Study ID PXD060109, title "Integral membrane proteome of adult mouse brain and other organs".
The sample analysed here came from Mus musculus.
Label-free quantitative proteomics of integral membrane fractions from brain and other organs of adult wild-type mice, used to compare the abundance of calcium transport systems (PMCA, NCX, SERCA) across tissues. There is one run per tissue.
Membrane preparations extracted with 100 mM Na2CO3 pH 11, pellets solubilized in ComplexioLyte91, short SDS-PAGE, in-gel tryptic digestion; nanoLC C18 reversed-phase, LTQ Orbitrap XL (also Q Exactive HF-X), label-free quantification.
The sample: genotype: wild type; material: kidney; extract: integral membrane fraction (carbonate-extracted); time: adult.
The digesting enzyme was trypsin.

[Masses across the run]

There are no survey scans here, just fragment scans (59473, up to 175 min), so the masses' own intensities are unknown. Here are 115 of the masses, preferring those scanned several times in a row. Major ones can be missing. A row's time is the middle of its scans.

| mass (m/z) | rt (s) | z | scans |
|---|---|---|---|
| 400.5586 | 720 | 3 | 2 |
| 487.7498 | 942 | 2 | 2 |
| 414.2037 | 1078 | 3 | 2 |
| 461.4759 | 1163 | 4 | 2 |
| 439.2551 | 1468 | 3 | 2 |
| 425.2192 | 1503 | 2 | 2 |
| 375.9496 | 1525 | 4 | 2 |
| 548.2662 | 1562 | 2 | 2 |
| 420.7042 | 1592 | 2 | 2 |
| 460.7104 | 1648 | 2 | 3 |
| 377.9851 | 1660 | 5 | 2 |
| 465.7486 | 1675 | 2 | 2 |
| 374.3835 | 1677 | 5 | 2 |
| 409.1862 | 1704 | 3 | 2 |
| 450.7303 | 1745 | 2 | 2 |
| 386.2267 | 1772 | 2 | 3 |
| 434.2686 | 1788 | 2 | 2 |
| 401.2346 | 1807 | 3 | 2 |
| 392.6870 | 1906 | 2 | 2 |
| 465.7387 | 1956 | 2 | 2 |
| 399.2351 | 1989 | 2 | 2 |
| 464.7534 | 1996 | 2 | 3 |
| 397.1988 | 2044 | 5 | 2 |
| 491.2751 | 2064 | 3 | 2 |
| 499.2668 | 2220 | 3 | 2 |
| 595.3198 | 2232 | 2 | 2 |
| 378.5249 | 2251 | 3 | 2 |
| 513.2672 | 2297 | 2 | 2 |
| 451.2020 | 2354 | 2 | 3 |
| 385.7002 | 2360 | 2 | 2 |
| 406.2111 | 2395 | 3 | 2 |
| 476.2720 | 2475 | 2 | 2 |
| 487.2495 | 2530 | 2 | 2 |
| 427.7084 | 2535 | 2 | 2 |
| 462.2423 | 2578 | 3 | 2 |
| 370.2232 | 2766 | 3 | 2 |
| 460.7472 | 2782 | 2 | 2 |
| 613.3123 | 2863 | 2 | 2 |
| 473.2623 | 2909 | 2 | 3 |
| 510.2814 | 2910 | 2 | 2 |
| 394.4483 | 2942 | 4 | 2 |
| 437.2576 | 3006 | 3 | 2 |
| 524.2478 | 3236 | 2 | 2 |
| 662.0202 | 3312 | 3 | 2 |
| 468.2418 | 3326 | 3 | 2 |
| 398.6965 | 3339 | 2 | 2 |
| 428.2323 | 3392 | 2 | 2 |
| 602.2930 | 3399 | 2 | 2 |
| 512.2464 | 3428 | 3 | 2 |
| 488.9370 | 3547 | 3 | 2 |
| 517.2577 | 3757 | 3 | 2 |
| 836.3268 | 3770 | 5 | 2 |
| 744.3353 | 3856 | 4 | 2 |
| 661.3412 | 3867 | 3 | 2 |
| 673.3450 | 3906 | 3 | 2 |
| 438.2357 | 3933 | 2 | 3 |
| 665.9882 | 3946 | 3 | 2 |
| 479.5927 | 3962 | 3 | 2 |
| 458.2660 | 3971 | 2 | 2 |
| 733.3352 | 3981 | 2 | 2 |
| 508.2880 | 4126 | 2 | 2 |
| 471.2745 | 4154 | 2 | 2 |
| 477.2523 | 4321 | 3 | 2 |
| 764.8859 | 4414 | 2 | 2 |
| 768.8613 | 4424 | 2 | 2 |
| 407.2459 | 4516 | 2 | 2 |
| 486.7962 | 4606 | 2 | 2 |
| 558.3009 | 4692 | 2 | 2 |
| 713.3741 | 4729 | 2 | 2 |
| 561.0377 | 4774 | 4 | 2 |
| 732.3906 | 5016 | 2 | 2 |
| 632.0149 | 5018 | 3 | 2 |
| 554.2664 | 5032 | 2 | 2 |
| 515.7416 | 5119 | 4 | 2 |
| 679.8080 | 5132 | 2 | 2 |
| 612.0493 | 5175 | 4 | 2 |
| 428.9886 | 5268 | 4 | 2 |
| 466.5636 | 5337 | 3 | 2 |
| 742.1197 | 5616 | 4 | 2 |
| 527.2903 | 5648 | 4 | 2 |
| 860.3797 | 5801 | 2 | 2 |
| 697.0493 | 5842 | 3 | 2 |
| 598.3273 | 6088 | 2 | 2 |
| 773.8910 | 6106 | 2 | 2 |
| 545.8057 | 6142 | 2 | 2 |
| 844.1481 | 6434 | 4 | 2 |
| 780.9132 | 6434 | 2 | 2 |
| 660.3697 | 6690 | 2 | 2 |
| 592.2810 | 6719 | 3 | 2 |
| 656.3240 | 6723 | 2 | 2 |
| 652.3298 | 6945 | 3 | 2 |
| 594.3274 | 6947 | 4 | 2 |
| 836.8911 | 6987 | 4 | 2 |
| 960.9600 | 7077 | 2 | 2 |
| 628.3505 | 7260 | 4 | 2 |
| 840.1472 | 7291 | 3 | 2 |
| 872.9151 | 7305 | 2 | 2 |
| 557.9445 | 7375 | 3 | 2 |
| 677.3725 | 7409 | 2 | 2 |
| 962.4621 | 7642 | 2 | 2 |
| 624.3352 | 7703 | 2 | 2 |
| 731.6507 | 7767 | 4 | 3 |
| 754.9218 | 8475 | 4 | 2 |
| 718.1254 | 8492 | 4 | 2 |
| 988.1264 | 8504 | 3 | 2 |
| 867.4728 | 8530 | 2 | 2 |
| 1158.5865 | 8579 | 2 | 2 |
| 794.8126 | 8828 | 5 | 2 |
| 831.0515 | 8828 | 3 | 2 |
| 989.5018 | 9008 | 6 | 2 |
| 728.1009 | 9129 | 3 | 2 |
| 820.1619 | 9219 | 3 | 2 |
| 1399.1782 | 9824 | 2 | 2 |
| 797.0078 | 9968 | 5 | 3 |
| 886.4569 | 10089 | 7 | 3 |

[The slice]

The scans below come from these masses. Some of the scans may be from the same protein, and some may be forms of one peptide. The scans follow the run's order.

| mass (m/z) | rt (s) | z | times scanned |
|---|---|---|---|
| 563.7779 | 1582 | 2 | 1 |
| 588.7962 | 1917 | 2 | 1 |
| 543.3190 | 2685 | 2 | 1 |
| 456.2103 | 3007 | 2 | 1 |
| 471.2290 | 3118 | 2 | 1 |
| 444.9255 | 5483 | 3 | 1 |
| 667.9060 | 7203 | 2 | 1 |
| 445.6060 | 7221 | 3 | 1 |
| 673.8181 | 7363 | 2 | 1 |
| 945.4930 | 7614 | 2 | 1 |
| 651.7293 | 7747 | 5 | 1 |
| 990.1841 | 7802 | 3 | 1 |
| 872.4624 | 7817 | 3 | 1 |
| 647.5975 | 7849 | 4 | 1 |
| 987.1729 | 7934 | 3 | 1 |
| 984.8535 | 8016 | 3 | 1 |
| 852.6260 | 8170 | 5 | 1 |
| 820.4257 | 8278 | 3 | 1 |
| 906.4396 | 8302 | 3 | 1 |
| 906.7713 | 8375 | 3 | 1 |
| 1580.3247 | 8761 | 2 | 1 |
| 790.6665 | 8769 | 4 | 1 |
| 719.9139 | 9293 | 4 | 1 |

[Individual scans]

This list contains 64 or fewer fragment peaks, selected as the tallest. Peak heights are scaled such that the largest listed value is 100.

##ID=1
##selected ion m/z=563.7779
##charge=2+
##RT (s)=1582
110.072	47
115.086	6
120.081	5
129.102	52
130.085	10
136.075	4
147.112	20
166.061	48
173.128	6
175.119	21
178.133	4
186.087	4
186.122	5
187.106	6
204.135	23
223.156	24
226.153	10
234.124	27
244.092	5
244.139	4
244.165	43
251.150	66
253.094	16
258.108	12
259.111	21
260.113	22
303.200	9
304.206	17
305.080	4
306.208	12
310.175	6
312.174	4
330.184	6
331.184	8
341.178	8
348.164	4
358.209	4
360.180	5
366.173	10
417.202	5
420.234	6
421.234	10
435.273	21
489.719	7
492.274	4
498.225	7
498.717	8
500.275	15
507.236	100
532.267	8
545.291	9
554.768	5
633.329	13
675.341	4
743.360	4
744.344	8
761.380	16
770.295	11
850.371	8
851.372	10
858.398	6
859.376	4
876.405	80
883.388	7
Peptide matches:
#1 IHDQTSSNPK | 99%
Assignments: 110.072 Imm-H | 129.102 y1-18 | 130.085 y1-17 | 147.112 y1 | 223.156 a2 | 226.153 y2-18 | 244.092 DQ internal | 244.165 y2 | 251.150 b2 | 253.094 HD internal | 341.178 y3-17 | 348.164 b3-18 | 358.209 y3 | 366.173 b3 | 498.225 y9-18^2 | 498.717 y9-17^2 | 507.236 y9^2 | 532.267 y5 | 554.768 prec-18^2 | 633.329 y6 | 743.360 y7-18 | 744.344 y7-17 | 761.380 y7 | 858.398 y8-18 | 859.376 y8-17 | 876.405 y8 | 883.388 b8

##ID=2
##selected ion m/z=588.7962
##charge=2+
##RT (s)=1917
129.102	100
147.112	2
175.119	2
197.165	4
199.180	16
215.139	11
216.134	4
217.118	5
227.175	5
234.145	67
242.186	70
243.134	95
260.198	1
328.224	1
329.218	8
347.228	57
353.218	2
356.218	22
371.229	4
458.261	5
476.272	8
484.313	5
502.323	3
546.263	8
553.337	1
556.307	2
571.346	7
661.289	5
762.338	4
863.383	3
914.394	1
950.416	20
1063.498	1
Peptide matches: not identified

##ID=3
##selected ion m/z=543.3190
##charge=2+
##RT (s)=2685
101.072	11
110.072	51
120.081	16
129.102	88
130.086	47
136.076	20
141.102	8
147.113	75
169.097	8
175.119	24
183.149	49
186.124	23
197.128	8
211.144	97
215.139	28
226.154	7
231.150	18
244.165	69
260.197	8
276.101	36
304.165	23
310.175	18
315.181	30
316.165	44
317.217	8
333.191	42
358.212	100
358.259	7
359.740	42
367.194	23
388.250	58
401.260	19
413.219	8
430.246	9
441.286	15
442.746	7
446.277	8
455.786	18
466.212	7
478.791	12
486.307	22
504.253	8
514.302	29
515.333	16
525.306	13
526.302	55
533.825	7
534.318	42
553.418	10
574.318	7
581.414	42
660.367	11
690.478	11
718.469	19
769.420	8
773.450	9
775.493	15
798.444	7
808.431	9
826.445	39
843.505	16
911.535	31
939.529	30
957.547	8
Peptide matches:
#1 EIIREQGLK | 99%
Assignments: 101.072 Imm-Q | 129.102 y1-18 | 130.086 y1-17 | 147.113 y1 | 215.139 a2 | 260.197 y2 | 317.217 y3 | 478.791 y8^2 | 534.318 prec-18^2 | 574.318 y5 | 769.420 b6 | 798.444 a7 | 808.431 b7-18 | 826.445 b7 | 843.505 y7 | 911.535 a8 | 939.529 b8
Probably mixed in: RIVVLHGYK (2+), giving 310.175 y2 | 367.194 y3 | 504.253 y4 | 581.414 b5 | 718.469 b6 | 775.493 b7

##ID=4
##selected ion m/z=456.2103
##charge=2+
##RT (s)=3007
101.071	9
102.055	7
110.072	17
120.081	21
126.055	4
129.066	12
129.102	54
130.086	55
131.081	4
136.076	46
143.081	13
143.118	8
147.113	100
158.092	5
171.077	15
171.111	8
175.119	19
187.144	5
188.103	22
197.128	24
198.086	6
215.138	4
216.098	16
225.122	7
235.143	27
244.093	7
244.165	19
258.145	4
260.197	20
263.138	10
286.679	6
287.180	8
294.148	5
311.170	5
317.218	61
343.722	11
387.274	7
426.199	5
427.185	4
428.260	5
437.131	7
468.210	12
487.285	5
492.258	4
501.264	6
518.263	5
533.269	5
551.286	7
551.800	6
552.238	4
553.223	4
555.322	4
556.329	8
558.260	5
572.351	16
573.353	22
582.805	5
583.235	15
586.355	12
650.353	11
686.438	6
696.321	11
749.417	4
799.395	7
Peptide matches:
#1 NTLDC[Trioxidation]GLK | 90%
Assignments: 129.102 y1-18 | 130.086 y1-17 | 147.113 y1 | 188.103 a2 | 198.086 b2-18 | 216.098 b2 | 260.197 y2 | 311.170 b3-18 | 317.218 y3 | 426.199 b4-18 | 427.185 b4-17 | 437.131 LDC[Trioxidation]G internal | 468.210 y4 | 583.235 y5 | 696.321 y6

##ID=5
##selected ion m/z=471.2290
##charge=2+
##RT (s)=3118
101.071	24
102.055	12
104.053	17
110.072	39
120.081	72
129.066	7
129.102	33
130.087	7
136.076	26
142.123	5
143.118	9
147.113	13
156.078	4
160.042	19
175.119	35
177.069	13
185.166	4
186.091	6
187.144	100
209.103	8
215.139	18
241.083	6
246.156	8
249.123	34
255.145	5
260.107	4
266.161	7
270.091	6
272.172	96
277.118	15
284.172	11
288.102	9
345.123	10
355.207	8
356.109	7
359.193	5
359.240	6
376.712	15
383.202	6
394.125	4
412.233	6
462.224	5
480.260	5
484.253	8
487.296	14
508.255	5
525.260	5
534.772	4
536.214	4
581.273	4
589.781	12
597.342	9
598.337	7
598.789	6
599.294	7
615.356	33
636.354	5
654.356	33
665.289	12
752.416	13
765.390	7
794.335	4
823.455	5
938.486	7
Peptide matches:
#1 [Formyl]-MQGLEAHK | 90%
Assignments: 101.071 Imm-Q | 102.055 Imm-E | 104.053 Imm-M | 110.072 Imm-H | 129.102 y1-18 | 130.087 y1-17 | 147.113 y1 | 160.042 b1 | 260.107 a2 | 266.161 y2-18 | 270.091 b2-18 | 284.172 y2 | 288.102 b2 | 345.123 b3 | 355.207 y3 | 383.202 y7-17^2 | 462.224 prec-18^2 | 484.253 y4 | 597.342 y5 | 636.354 y6-18 | 654.356 y6 | 765.390 y7-17

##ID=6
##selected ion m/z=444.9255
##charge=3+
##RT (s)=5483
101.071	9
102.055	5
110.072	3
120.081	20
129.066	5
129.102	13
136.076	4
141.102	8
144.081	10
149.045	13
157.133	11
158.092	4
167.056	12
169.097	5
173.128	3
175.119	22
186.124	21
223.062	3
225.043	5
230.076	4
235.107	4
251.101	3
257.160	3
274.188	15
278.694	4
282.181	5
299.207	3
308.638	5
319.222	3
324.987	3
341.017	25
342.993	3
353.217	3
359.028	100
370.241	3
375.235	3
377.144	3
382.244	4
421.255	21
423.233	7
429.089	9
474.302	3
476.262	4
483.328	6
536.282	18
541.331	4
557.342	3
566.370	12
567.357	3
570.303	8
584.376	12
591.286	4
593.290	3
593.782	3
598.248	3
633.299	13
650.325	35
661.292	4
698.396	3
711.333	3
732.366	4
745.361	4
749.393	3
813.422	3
Peptide matches:
#1 [Carbamidomethyl]-AIKLTVNDFVR | 80%
#2 AIK[Carbamidomethyl]LTVNDFVR | 5%
These differ only in where the modification sits.
Assignments (top candidate): 101.071 a1 | 120.081 Imm-F | 129.066 b1 | 158.092 y1-17 | 175.119 y1 | 257.160 y2-17 | 274.188 y2 | 353.217 b3-17 | 370.241 b3 | 377.144 NDF internal | 421.255 y3 | 483.328 b4 | 536.282 y4 | 566.370 b5-18 | 584.376 b5 | 633.299 y5-17 | 650.325 y5 | 732.366 y6-17 | 749.393 y6

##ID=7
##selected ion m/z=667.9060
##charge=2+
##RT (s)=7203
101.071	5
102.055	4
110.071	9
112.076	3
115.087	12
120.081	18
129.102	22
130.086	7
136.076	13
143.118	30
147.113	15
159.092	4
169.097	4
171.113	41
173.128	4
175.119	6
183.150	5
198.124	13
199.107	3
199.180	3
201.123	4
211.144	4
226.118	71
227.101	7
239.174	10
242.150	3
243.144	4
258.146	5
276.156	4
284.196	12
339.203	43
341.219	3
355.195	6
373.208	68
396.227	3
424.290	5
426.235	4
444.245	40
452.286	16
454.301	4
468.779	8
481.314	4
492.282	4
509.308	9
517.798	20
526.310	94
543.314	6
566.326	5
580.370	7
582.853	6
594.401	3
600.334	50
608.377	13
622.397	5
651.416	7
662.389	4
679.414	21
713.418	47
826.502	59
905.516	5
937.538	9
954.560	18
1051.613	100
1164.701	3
Peptide matches:
#1 GLIPQLIGVAPEK | 50%
#2 GLLPQLLGVAPEK | 50%
The I/L forms fit the peaks equally well.
Assignments (top candidate): 101.071 Imm-Q | 102.055 Imm-E | 129.102 y1-18 | 130.086 y1-17 | 143.118 a2 | 147.113 y1 | 169.097 AP internal | 171.113 b2 | 183.150 IP-28 internal | 198.124 PQ-28 internal | 199.107 PE-28 internal | 211.144 IP internal | 226.118 PQ internal | 227.101 PE internal | 242.150 QL internal | 258.146 y2-18 | 276.156 y2 | 284.196 b3 | 339.203 IPQ internal | 341.219 IGVA internal | 355.195 y3-18 | 373.208 y3 | 426.235 y4-18 | 444.245 y4 | 452.286 LIPQ internal | 468.779 y9-18^2 | 481.314 a5 | 492.282 b5-17 | 509.308 b5 | 517.798 y10-17^2 | 526.310 y10^2 | 543.314 y5 | 582.853 y11^2 | 600.334 y6 | 608.377 PQLIGV internal | 622.397 b6 | 713.418 y7 | 826.502 y8 | 937.538 y9-17 | 954.560 y9 | 1051.613 y10 | 1164.701 y11

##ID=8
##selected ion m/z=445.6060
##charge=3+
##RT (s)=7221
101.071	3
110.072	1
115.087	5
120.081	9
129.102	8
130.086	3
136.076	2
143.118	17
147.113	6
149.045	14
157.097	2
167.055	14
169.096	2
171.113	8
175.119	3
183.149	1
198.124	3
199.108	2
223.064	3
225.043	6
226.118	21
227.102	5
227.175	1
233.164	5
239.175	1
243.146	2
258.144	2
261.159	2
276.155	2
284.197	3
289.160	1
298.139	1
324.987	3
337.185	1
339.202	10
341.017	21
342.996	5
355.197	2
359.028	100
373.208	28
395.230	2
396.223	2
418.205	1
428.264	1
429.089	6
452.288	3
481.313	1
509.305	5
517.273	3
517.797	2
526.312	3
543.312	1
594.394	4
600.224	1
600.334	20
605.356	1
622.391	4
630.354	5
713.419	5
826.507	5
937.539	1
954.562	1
Peptide matches:
#1 GLIPQLIGVAPEK | 50%
#2 GLLPQLLGVAPEK | 50%
The I/L forms fit the peaks equally well.
Assignments (top candidate): 101.071 Imm-Q | 129.102 y1-18 | 130.086 y1-17 | 143.118 a2 | 147.113 y1 | 171.113 b2 | 258.144 y2-18 | 276.155 y2 | 284.197 b3 | 298.139 APE internal | 339.202 IPQ internal | 355.197 y3-18 | 373.208 y3 | 452.288 LIPQ internal | 481.313 a5 | 509.305 b5 | 517.797 y10-17^2 | 526.312 y10^2 | 543.312 y5 | 594.394 a6 | 600.334 y6 | 622.391 b6 | 713.419 y7 | 826.507 y8 | 937.539 y9-17 | 954.562 y9

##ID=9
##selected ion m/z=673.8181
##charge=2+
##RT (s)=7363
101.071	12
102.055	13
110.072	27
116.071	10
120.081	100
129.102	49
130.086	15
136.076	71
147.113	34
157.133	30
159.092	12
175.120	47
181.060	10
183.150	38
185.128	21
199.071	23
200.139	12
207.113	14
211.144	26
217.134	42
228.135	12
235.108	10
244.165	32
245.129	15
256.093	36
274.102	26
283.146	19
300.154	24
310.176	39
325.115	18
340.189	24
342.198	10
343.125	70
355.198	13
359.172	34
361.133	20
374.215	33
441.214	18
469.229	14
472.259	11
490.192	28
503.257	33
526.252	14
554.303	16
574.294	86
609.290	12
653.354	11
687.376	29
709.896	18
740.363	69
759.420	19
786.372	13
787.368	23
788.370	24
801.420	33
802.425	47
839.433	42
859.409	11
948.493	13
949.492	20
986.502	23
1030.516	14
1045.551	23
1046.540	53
Peptide matches:
#1 [Formyl]-STGSFVGELMYK | 90%
Assignments: 102.055 Imm-E | 120.081 Imm-F | 129.102 y1-18 | 130.086 y1-17 | 136.076 Imm-Y | 147.113 y1 | 199.071 b2-18 | 256.093 b3-18 | 274.102 b3 | 300.154 GEL internal | 310.176 y2 | 343.125 b4-18 | 361.133 b4 | 441.214 y3 | 490.192 b5-18 | 554.303 y4 | 740.363 y6 | 839.433 y7 | 986.502 y8

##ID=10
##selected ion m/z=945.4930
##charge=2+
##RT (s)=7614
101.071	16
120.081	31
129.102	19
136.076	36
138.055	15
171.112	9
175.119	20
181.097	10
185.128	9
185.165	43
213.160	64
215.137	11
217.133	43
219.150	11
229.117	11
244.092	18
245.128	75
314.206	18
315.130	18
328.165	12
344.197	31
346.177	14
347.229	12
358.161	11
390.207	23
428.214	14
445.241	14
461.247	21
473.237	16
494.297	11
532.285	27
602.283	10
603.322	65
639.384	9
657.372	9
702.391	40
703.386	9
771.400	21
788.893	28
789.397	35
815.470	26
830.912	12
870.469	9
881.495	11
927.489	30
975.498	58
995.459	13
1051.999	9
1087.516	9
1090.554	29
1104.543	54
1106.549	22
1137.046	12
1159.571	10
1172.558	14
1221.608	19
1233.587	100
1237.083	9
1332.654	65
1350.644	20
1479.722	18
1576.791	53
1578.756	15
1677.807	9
Peptide matches:
#1 VLTPFVEEC[Carbamidomethyl]LVAAAGGTR | 99%
Assignments: 120.081 Imm-F | 171.112 VA internal | 175.119 y1 | 185.165 a2 | 213.160 b2 | 215.137 LT internal | 217.133 PF-28 internal | 229.117 VE internal | 245.128 PF internal | 314.206 b3 | 328.165 TPF-18 internal | 344.197 PFV internal | 346.177 TPF internal | 358.161 VEE internal | 390.207 y4 | 445.241 TPFV internal | 461.247 y5 | 473.237 PFVE internal | 532.285 y6 | 602.283 PFVEE internal | 603.322 y7 | 639.384 b6-18 | 702.391 y8 | 788.893 y15^2 | 789.397 y15^2 13C | 815.470 y9 | 830.912 y16-17^2 | 975.498 y10 | 1087.516 y11-17 | 1104.543 y11 | 1233.587 y12 | 1332.654 y13 | 1479.722 y14 | 1576.791 y15 | 1677.807 y16

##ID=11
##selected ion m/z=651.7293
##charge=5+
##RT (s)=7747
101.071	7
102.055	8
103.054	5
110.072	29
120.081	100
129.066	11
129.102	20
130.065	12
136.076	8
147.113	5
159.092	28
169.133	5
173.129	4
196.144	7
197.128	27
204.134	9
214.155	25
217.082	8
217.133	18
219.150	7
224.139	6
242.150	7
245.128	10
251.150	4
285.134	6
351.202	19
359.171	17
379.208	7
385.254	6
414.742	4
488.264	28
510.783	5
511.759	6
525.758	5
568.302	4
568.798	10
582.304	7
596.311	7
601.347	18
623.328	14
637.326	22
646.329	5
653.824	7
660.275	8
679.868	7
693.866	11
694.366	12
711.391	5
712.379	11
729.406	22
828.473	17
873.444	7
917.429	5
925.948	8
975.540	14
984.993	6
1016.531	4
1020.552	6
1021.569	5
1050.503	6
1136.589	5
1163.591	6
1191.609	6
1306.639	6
Peptide matches:
#1 QIFGQTTIHQHIPFNWDSEFVQLHFGK | 99%
Assignments: 101.071 a1 | 102.055 Imm-E | 110.072 Imm-H | 120.081 Imm-F | 129.102 y1-18 | 147.113 y1 | 159.092 Imm-W | 204.134 y2 | 214.155 a2 | 217.082 SE internal | 217.133 PF-28 internal | 224.139 b2-18 | 242.150 b2 | 245.128 PF internal | 251.150 IH internal | 285.134 HF internal | 351.202 y3 | 359.171 PFN internal | 379.208 IHQ internal | 414.742 y7^2 | 488.264 y4 | 568.798 b10-18^2 | 596.311 y10^2 | 601.347 y5 | 637.326 b11-18^2 | 646.329 b11^2 | 653.824 y11^2 | 660.275 PFNWD internal | 693.866 b12-18^2 | 694.366 b12-17^2 | 712.379 y6-17 | 729.406 y6 | 828.473 y7 | 873.444 b15-17^2 | 917.429 y15-17^2 | 925.948 y15^2 | 975.540 y8 | 1136.589 b10-18 | 1191.609 y10 | 1306.639 y11

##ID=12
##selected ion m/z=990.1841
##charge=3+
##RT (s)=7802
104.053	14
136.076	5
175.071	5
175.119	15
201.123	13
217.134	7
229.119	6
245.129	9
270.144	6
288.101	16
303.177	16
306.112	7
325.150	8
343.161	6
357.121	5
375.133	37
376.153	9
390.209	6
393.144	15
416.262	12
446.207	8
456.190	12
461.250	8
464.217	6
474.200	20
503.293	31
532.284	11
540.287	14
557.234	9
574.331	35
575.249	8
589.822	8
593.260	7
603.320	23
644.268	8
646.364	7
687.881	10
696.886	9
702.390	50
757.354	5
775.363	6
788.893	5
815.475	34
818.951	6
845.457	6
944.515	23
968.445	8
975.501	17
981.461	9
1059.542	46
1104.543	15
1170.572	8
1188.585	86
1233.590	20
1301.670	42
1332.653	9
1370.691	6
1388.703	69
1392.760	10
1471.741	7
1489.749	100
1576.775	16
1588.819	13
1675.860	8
Relative to scan 10, this peptide measures about 1078.56 Da heavier. Recurring here: that scan's y8, y9, y10, y11, y12, y13, y15 and y15^2. Moved by the same mass: that scan's b3 to 1392.760 (b12 here).
Peptide matches:
#1 DIM[Oxidation]VTIRPHVLTPFVEEC[Carbamidomethyl]LVAAAGGTR | 99%
Assignments: 104.053 Imm-M | 175.119 y1 | 201.123 a2 | 229.119 b2 | 376.153 b3 | 390.209 y4 | 461.250 y5 | 532.284 y6 | 540.287 b9^2 | 589.822 b10^2 | 603.320 y7 | 646.364 b11^2 | 687.881 b12-18^2 | 696.886 b12^2 | 702.390 y8 | 788.893 y15^2 | 815.475 y9 | 818.951 b14^2 | 845.457 b7 | 975.501 y10 | 1104.543 y11 | 1233.590 y12 | 1332.653 y13 | 1388.703 b26-18^2 | 1392.760 b12 | 1576.775 y15
Probably mixed in: SSMSVTSLEDELQASIQR (2+), giving 175.071 b2 | 303.177 y2 | 306.112 b3 | 393.144 b4 | 416.262 y3 | 503.293 y4 | 574.331 y5 | 593.260 b6 | 944.515 y8 | 1059.542 y9 | 1188.585 y10 | 1301.670 y11 | 1489.749 y13 | 1588.819 y14 | 1675.860 y15

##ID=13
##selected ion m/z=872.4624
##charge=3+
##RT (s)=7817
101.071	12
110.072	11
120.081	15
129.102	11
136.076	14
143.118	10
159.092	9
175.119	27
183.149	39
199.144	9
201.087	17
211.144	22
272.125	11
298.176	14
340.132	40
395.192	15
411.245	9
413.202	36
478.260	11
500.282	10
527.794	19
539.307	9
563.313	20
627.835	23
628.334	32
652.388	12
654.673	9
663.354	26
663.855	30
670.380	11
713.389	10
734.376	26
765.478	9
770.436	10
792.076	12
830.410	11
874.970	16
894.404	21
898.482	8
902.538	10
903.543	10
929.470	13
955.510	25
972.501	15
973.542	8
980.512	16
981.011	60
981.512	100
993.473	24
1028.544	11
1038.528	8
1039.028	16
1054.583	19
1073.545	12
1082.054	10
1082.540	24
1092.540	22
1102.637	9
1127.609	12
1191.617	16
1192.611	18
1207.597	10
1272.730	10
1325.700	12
Peptide matches:
#1 RGLLC[Carbamidomethyl]GLGAGVAEAVVVVC[Carbamidomethyl]PM[Oxidation]ETIK | 99%
Assignments: 129.102 y1-18 | 199.144 VV internal | 201.087 AE internal | 272.125 AEA internal | 478.260 b10^2 | 527.794 b11^2 | 563.313 b12^2 | 627.835 b13^2 | 628.334 b13^2 13C | 663.354 b14^2 | 663.855 b14^2 13C | 670.380 y6-64 | 734.376 y6 | 770.436 b7 | 830.410 y7-64 | 894.404 y7 | 929.470 y8-64 | 955.510 b10 | 981.512 b20-17^2 | 993.473 y8 | 1028.544 y9-64 | 1054.583 b11 | 1092.540 y9 | 1127.609 y10-64 | 1191.617 y10 | 1192.611 y23-18^2 | 1325.700 b14

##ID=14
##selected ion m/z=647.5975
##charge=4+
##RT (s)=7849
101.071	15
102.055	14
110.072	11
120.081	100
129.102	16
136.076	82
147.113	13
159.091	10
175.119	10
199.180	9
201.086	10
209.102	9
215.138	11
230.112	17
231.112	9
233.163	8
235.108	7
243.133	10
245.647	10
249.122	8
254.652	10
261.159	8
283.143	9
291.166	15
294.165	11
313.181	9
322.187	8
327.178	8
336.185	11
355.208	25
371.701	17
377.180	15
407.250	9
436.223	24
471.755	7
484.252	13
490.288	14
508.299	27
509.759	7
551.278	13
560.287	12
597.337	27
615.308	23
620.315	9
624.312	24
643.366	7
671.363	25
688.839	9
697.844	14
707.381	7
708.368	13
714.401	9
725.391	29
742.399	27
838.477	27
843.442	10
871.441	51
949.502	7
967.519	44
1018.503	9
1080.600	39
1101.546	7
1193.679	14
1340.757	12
Peptide matches:
#1 RHLTYAEFTQFLLEIQLEHAK | 99%
Assignments: 101.071 Imm-Q | 102.055 Imm-E | 110.072 Imm-H | 120.081 Imm-F | 129.102 y1-18 | 136.076 Imm-Y | 147.113 y1 | 201.086 AE internal | 209.102 HA internal | 215.138 LT internal | 230.112 TQ internal | 231.112 FT-18 internal | 233.163 FL-28 internal | 235.108 YA internal | 243.133 LE internal | 245.647 b4-18^2 | 249.122 FT internal | 254.652 b4^2 | 261.159 FL internal | 294.165 b2 | 327.178 b5-18^2 | 336.185 b5^2 | 355.208 y3 | 371.701 b6^2 | 377.180 FTQ internal | 407.250 b3 | 436.223 b7^2 | 484.252 y4 | 490.288 b4-18 | 508.299 b4 | 509.759 b8^2 | 551.278 b9-18^2 | 560.287 b9^2 | 597.337 y5 | 615.308 b10-18^2 | 624.312 b10^2 | 643.366 a5 | 671.363 b5 | 688.839 b11-18^2 | 697.844 b11^2 | 707.381 y6-18 | 708.368 y6-17 | 714.401 a6 | 725.391 y6 | 742.399 b6 | 838.477 y7 | 843.442 a7 | 871.441 b7 | 949.502 y8-18 | 967.519 y8 | 1018.503 b8 | 1080.600 y9 | 1101.546 b9-18 | 1193.679 y10 | 1340.757 y11

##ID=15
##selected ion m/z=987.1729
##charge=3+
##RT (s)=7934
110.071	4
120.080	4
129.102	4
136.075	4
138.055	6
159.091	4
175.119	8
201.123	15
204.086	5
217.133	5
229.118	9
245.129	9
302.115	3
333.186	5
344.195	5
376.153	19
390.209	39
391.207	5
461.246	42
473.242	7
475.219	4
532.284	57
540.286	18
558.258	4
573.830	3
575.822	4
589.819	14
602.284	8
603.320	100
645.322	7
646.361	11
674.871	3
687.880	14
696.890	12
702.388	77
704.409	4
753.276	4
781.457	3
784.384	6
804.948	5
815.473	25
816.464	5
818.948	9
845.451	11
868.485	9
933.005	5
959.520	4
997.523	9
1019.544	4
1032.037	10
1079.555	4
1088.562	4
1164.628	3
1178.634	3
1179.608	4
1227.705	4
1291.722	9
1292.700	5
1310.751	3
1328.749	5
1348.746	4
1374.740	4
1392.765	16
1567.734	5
Relative to scan 12, the neutral mass is about 9.03 Da lighter. The peaks in common include that scan's b14^2, y1, y4, y5, y6, y7, y8 and y9. Shifted by that mass, divided by the ion's charge: scan 12's y15 to 1567.734, y15^2 to 784.384.
Peptide matches:
#1 DIM[Oxidation]VTIRPHVLTPFVEEC[Trioxidation]LVAAAGGTR | 90%
Assignments: 110.071 Imm-H | 120.080 Imm-F | 175.119 y1 | 201.123 a2 | 217.133 PF-28 internal | 229.118 b2 | 245.129 PF internal | 333.186 y3 | 344.195 PFV internal | 376.153 b3 | 390.209 y4 | 461.246 y5 | 473.242 PFVE internal | 475.219 b4 | 532.284 y6 | 540.286 b9^2 | 558.258 b5-18 | 589.819 b10^2 | 602.284 PFVEE internal | 603.320 y7 | 646.361 b11^2 | 687.880 b12-18^2 | 696.890 b12^2 | 702.388 y8 | 753.276 PFVEEC[Trioxidation] internal | 781.457 b7-64 | 784.384 y15^2 | 815.473 y9 | 818.948 b14^2 | 845.451 b7 | 868.485 b15^2 | 933.005 b16^2 | 997.523 b17^2 | 1079.555 b9 | 1178.634 b10 | 1291.722 b11 | 1374.740 b12-18 | 1392.765 b12 | 1567.734 y15

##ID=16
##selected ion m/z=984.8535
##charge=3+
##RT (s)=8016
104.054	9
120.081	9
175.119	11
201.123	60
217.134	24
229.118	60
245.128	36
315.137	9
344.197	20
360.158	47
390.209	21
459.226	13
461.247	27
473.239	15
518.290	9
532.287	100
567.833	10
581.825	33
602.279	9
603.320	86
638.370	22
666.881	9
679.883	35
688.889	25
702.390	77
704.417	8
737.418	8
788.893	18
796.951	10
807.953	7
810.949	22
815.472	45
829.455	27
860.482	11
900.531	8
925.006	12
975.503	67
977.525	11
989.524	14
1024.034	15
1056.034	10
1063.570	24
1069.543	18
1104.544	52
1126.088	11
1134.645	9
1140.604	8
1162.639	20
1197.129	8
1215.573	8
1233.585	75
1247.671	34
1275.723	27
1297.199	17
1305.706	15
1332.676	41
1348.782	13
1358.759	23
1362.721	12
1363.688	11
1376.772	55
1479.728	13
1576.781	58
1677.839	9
Against scan 12, this peptide measures about 15.99 Da lighter. Shared peaks include that scan's y7, y8, y9, y10, y11, y12, y15 and y15^2. Moved by the same mass, divided by the ion's charge: that scan's b3 to 360.158, b7 to 829.455, b10^2 to 581.825, b11^2 to 638.370, b12 to 1376.772.
Peptide matches:
#1 DIMVTIRPHVLTPFVEEC[Carbamidomethyl]LVAAAGGTR | 99%
Assignments: 104.054 Imm-M | 120.081 Imm-F | 175.119 y1 | 201.123 a2 | 217.134 PF-28 internal | 229.118 b2 | 245.128 PF internal | 344.197 PFV internal | 360.158 b3 | 390.209 y4 | 459.226 b4 | 461.247 y5 | 473.239 PFVE internal | 532.287 y6 | 581.825 b10^2 | 602.279 PFVEE internal | 603.320 y7 | 638.370 b11^2 | 679.883 b12-18^2 | 688.889 b12^2 | 702.390 y8 | 737.418 b13^2 | 788.893 y15^2 | 810.949 b14^2 | 815.472 y9 | 829.455 b7 | 860.482 b15^2 | 925.006 b16^2 | 975.503 y10 | 989.524 b17^2 | 1063.570 b9 | 1069.543 b18^2 | 1104.544 y11 | 1126.088 b19^2 | 1134.645 a10 | 1140.604 y21^2 | 1162.639 b10 | 1215.573 y12-18 | 1233.585 y12 | 1247.671 y23^2 | 1275.723 b11 | 1297.199 y24^2 | 1348.782 a12 | 1358.759 b12-18 | 1362.721 y25^2 | 1376.772 b12 | 1479.728 y14 | 1576.781 y15 | 1677.839 y16

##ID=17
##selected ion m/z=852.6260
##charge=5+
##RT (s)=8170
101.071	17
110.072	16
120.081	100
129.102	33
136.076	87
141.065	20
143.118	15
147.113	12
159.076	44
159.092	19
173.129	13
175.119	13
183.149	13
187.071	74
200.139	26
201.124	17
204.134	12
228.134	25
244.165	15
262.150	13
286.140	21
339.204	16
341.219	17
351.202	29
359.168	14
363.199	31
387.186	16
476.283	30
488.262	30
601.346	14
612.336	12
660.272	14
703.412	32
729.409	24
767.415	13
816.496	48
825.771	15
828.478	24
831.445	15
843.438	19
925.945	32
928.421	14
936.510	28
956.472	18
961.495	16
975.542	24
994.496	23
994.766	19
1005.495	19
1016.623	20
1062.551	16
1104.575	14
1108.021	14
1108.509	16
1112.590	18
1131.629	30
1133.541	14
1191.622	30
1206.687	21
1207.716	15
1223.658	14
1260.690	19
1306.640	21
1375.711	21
Compared with scan 11, this peptide measures about 1004.48 Da heavier. Shared peaks include scan 11's y4, y5, y6, y7, y8, y10, y11 and y15^2.
Peptide matches:
#1 GEVTFEDVKQIFGQTTIHQHIPFNWDSEFVQLHFGK | 90%
Assignments: 101.071 Imm-Q | 110.072 Imm-H | 120.081 Imm-F | 129.102 y1-18 | 147.113 y1 | 159.076 a2 | 159.092 Imm-W | 173.129 VT-28 internal | 187.071 b2 | 200.139 VQ-28 internal | 201.124 VT internal | 204.134 y2 | 228.134 VQ internal | 286.140 b3 | 341.219 VQL internal | 351.202 y3 | 387.186 b4 | 488.262 y4 | 601.346 y5 | 729.409 y6 | 828.478 y7 | 925.945 y15^2 | 975.542 y8 | 1005.495 b9 | 1104.575 y9 | 1133.541 b10 | 1191.622 y10 | 1306.640 y11

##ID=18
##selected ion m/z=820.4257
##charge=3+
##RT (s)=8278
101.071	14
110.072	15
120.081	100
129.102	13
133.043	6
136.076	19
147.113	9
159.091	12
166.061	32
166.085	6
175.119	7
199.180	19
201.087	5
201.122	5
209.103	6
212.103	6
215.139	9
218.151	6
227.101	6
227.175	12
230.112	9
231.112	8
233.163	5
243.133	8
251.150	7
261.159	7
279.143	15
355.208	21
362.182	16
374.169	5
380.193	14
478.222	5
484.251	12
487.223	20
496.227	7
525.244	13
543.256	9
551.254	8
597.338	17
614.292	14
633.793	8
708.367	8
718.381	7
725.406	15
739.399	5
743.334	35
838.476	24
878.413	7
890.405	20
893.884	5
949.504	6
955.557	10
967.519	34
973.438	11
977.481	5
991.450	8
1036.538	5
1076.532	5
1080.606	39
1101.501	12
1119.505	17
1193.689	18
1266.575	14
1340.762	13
Against scan 14, the neutral mass is about 128.11 Da lighter. Shared peaks include scan 14's y3, y4, y5, y7, y8, y9, y10 and y11. Shifted by that mass: scan 14's b2 to 166.061 (b1 here), b3 to 279.143 (b2 here), b4 to 380.193 (b3 here), b5 to 543.256 (b4 here), b6 to 614.292 (b5 here).
Peptide matches:
#1 [Formyl]-HLTYAEFTQFLLEIQLEHAK | 85%
Assignments: 101.071 Imm-Q | 110.072 Imm-H | 120.081 Imm-F | 129.102 y1-18 | 136.076 Imm-Y | 147.113 y1 | 166.061 b1 | 199.180 LL-28 internal | 201.087 AE internal | 201.122 y2-17 | 209.103 HA internal | 212.103 TQ-18 internal | 215.139 LT internal | 218.151 y2 | 227.175 LL internal | 230.112 TQ internal | 233.163 FL-28 internal | 243.133 LE internal | 251.150 a2 | 261.159 FL internal | 279.143 b2 | 355.208 y3 | 362.182 b3-18 | 380.193 b3 | 484.251 y4 | 487.223 b8-18^2 | 496.227 b8^2 | 525.244 b4-18 | 543.256 b4 | 551.254 b9-18^2 | 597.338 y5 | 614.292 b5 | 633.793 b10^2 | 708.367 y6-17 | 743.334 b6 | 838.476 y7 | 890.405 b7 | 949.504 y8-18 | 967.519 y8 | 973.438 b8-18 | 991.450 b8 | 1080.606 y9 | 1101.501 b9-18 | 1119.505 b9 | 1193.689 y10 | 1266.575 b10 | 1340.762 y11

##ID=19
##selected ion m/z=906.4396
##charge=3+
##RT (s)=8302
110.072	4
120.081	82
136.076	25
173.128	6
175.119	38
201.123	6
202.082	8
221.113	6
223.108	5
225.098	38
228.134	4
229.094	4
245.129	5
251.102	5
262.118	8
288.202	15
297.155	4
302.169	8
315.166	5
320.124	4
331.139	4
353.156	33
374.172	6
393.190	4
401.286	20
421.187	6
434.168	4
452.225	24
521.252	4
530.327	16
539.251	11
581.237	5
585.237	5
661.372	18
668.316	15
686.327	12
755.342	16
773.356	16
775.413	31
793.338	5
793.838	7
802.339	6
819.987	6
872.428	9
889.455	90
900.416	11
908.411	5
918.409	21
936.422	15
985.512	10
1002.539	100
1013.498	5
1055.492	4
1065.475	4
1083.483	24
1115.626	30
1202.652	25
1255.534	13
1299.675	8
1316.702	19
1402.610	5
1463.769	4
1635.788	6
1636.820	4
Peptide matches:
#1 SHQVSFSYFNGFNSLLNNMELIR | 99%
Assignments: 110.072 Imm-H | 120.081 Imm-F | 136.076 Imm-Y | 173.128 SL-28 internal | 175.119 y1 | 201.123 SL internal | 202.082 NS internal | 223.108 SY-28 internal | 225.098 b2 | 228.134 QV internal | 229.094 NN internal | 251.102 SY internal | 262.118 FN internal | 288.202 y2 | 297.155 QVS-18 internal | 315.166 QVS internal | 353.156 b3 | 374.172 MEL internal | 401.286 y3 | 452.225 b4 | 521.252 b5-18 | 530.327 y4 | 539.251 b5 | 661.372 y5 | 668.316 b6-18 | 686.327 b6 | 755.342 b7-18 | 773.356 b7 | 775.413 y6 | 793.338 b14-17^2 | 793.838 b14-17^2 13C | 872.428 y7-17 | 889.455 y7 | 918.409 b8-18 | 936.422 b8 | 985.512 y8-17 | 1002.539 y8 | 1055.492 a9 | 1065.475 b9-18 | 1083.483 b9 | 1115.626 y9 | 1202.652 y10 | 1299.675 y11-17 | 1316.702 y11 | 1463.769 y12

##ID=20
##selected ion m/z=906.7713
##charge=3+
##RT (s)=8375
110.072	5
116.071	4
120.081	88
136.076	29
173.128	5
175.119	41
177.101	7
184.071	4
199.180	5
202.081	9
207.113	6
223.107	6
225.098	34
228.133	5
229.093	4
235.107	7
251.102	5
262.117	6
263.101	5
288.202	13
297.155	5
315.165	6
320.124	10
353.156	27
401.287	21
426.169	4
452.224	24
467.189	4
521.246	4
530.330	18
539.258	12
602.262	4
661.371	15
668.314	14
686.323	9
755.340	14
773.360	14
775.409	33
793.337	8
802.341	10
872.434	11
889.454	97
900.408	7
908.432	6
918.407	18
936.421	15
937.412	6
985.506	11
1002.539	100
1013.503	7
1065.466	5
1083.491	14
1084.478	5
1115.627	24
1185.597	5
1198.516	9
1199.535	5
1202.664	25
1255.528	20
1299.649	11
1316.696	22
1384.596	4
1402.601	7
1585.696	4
Relative to scan 19, this peptide measures about 1.00 Da heavier. Recurring here: scan 19's y4, y5, y6, y7, y8, y9, y10 and y11.
Peptide matches:
#1 SHQVSFSYFN[Deamidated]GFNSLLNNMELIR | 98%
Assignments: 110.072 Imm-H | 120.081 Imm-F | 136.076 Imm-Y | 175.119 y1 | 184.071 NS-18 internal | 202.081 NS internal | 207.113 SF-28 internal | 223.107 SY-28 internal | 225.098 b2 | 228.133 QV internal | 229.093 NN internal | 235.107 SF internal | 251.102 SY internal | 262.117 FN internal | 263.101 FN[Deamidated] internal | 288.202 y2 | 297.155 QVS-18 internal | 315.165 QVS internal | 320.124 FN[Deamidated]G internal | 353.156 b3 | 401.287 y3 | 452.224 b4 | 467.189 FN[Deamidated]GF internal | 521.246 b5-18 | 530.330 y4 | 539.258 b5 | 661.371 y5 | 668.314 b6-18 | 686.323 b6 | 755.340 b7-18 | 773.360 b7 | 775.409 y6 | 793.337 b14-18^2 | 802.341 b14^2 | 872.434 y7-17 | 889.454 y7 | 918.407 b8-18 | 936.421 b8 | 985.506 y8-17 | 1002.539 y8 | 1065.466 b9-18 | 1083.491 b9 | 1115.627 y9 | 1198.516 b10 | 1202.664 y10 | 1255.528 b11 | 1316.696 y11 | 1384.596 b12-18 | 1402.601 b12

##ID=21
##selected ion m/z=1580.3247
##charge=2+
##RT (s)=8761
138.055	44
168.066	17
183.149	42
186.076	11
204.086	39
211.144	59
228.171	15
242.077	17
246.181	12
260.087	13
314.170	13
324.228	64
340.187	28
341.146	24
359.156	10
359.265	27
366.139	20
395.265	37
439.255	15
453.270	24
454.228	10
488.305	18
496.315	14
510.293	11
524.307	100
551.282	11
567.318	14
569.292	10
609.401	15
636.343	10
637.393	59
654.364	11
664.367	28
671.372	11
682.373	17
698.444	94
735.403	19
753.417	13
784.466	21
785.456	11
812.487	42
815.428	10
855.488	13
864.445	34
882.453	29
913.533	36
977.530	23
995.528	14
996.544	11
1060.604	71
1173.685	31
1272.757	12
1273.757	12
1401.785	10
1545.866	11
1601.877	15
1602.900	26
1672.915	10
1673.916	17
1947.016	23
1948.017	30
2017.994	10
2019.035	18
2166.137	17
Peptide matches:
#1 DGSVPLLAEIFAGGC[Carbamidomethyl]AGGSQVIFTNPLEIVK | 99%
Assignments: 183.149 PL-28 internal | 211.144 PL internal | 228.171 y2-18 | 242.077 b3-18 | 246.181 y2 | 260.087 b3 | 314.170 LAE internal | 324.228 PLL internal | 340.187 PLE internal | 341.146 b4-18 | 359.156 b4 | 359.265 y3 | 395.265 PLLA internal | 453.270 PLEI internal | 454.228 NPLE internal | 488.305 y4 | 524.307 PLLAE internal | 551.282 b6-18 | 569.292 b6 | 637.393 PLLAEI internal | 664.367 b7-18 | 682.373 b7 | 698.444 y6 | 735.403 b8-18 | 753.417 b8 | 812.487 y7 | 864.445 b9-18 | 882.453 b9 | 913.533 y8 | 977.530 b10-18 | 995.528 b10 | 1060.604 y9 | 1173.685 y10 | 1272.757 y11 | 1273.757 y11 13C | 1601.877 y15 | 1672.915 y16 | 1673.916 y16 13C | 1947.016 y19 | 1948.017 y19 13C

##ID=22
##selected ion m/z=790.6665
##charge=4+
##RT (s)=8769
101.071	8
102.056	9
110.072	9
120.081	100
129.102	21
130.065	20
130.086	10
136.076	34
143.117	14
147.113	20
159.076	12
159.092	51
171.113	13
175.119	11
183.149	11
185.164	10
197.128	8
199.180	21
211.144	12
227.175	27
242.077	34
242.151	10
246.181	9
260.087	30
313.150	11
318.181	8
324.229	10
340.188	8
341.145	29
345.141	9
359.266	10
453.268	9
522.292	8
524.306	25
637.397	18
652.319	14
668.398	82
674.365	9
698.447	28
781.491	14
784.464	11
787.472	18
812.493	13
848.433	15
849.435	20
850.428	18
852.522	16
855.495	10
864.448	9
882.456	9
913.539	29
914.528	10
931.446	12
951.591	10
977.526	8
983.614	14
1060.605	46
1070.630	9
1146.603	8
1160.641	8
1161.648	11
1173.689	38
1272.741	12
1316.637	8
The same neutral mass as scan 21, at another charge and at about the same time. The peaks in common include scan 21's y2, y3, y6, y7, y8, y9, y10 and y11.
Peptide matches:
#1 DGSVPLLAEIFAGGC[Carbamidomethyl]AGGSQVIFTNPLEIVK | 90%
Assignments: 101.071 Imm-Q | 102.056 Imm-E | 120.081 Imm-F | 129.102 y1-18 | 130.086 y1-17 | 147.113 y1 | 242.077 b3-18 | 246.181 y2 | 260.087 b3 | 313.150 TNP internal | 324.229 PLL internal | 340.188 PLE internal | 341.145 b4-18 | 359.266 y3 | 453.268 PLEI internal | 522.292 y9-17^2 | 524.306 PLLAE internal | 637.397 PLLAEI internal | 698.447 y6 | 812.493 y7 | 864.448 b9-18 | 882.456 b9 | 913.539 y8 | 977.526 b10-18 | 1060.605 y9 | 1173.689 y10 | 1272.741 y11

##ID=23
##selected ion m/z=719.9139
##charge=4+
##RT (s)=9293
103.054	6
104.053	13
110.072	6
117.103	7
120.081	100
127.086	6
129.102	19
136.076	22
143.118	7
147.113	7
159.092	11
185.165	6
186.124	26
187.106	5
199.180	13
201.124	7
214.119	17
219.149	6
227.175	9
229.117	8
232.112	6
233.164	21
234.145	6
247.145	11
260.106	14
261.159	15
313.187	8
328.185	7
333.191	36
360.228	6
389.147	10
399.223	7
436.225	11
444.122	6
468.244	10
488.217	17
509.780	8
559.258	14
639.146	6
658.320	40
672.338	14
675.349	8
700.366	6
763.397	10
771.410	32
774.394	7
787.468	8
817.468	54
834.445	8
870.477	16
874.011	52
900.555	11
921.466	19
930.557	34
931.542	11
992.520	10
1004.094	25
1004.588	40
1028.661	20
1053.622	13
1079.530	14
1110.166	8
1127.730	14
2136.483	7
Peptide matches:
#1 VC[Carbamidomethyl]LDVAIVFIIYDEVVKLLNKVWK | 99%
Assignments: 120.081 Imm-F | 129.102 y1-18 | 136.076 Imm-Y | 147.113 y1 | 159.092 Imm-W | 199.180 II-28 internal | 201.124 LD-28 internal | 219.149 VF-28 internal | 227.175 II internal | 229.117 LD internal | 232.112 a2 | 233.164 FI-28 internal | 247.145 VF internal | 260.106 b2 | 261.159 FI internal | 328.185 LDV internal | 333.191 y2 | 360.228 IVF internal | 389.147 C[Carbamidomethyl]LD internal | 399.223 LDVA internal | 488.217 b4 | 658.320 b6 | 771.410 b7 | 817.468 y13^2 | 870.477 b8 | 874.011 y14^2 | 900.555 y7 | 930.557 y15^2 | 1004.094 y16^2 | 1004.588 y16^2 13C | 1028.661 y8 | 1053.622 y17^2 | 1110.166 y18^2 | 1127.730 y9
Probably mixed in: NVVSQFVSSMSASADVLAMSK (3+), giving 214.119 b2 | 234.145 y2 | 313.187 b3 | 436.225 y4 | 675.349 b6 | 763.397 y7 | 921.466 y9

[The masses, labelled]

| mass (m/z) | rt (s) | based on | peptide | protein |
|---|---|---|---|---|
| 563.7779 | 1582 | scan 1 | IHDQTSSNPK | Slc25a1 |
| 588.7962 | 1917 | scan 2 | unknown | - |
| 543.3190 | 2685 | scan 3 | EIIREQGLK | Slc25a1 |
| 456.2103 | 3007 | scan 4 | NTLDC[Trioxidation]GLK | Slc25a1 |
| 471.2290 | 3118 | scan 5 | [Formyl]-MQGLEAHK | Slc25a1 |
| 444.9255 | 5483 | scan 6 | [Carbamidomethyl]-AIKLTVNDFVR (site uncertain) | Slc25a13 (or a close relative) |
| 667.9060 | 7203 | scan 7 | GLIPQLIGVAPEK (I or L uncertain) | Slc25a13 (or a close relative) |
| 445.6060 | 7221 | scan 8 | GLIPQLIGVAPEK (I or L uncertain) | Slc25a13 (or a close relative) |
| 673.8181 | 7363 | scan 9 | [Formyl]-STGSFVGELMYK | Slc25a13 |
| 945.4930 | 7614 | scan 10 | VLTPFVEEC[Carbamidomethyl]LVAAAGGTR | Slc25a13 |
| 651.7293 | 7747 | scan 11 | QIFGQTTIHQHIPFNWDSEFVQLHFGK | Slc25a13 |
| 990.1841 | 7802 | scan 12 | DIM[Oxidation]VTIRPHVLTPFVEEC[Carbamidomethyl]LVAAAGGTR | Slc25a13 |
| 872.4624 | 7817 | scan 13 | RGLLC[Carbamidomethyl]GLGAGVAEAVVVVC[Carbamidomethyl]PM[Oxidation]ETIK | Slc25a1 |
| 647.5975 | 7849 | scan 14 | RHLTYAEFTQFLLEIQLEHAK | Slc25a13 |
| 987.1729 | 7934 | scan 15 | DIM[Oxidation]VTIRPHVLTPFVEEC[Trioxidation]LVAAAGGTR | Slc25a13 |
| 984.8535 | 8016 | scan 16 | DIMVTIRPHVLTPFVEEC[Carbamidomethyl]LVAAAGGTR | Slc25a13 |
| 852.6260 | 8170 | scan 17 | GEVTFEDVKQIFGQTTIHQHIPFNWDSEFVQLHFGK | Slc25a13 |
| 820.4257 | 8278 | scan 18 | [Formyl]-HLTYAEFTQFLLEIQLEHAK | Slc25a13 |
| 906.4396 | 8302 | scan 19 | SHQVSFSYFNGFNSLLNNMELIR | Slc25a13 |
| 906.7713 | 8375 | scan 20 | SHQVSFSYFN[Deamidated]GFNSLLNNMELIR | Slc25a13 |
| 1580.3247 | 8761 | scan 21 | DGSVPLLAEIFAGGC[Carbamidomethyl]AGGSQVIFTNPLEIVK | Slc25a13 |
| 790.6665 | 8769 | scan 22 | DGSVPLLAEIFAGGC[Carbamidomethyl]AGGSQVIFTNPLEIVK | Slc25a13 |
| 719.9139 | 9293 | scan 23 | VC[Carbamidomethyl]LDVAIVFIIYDEVVKLLNKVWK | Slc25a1 |

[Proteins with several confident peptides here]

- Scans 1, 3, 4, 5, 13 and 23: 6 peptides of Tricarboxylate transport protein, mitochondrial (Slc25a1, Q8JZU2). These scans cover residues 123-147, 151-160, 170-178, 248-255, 258-265 and 286-309 of its 311 residues.
- Scans 6, 7, 8, 9, 10, 11, 12, 14, 15, 16, 17, 18, 19, 20, 21 and 22: 11 peptides of Electrogenic aspartate/glutamate antiporter SLC25A13, mitochondrial (Slc25a13, Q9QXX4). These scans cover residues 105-140, 144-164, 185-234, 362-373, 394-417 and 424-454 of its 676 residues. 2 of the peptides could also come from a close relative.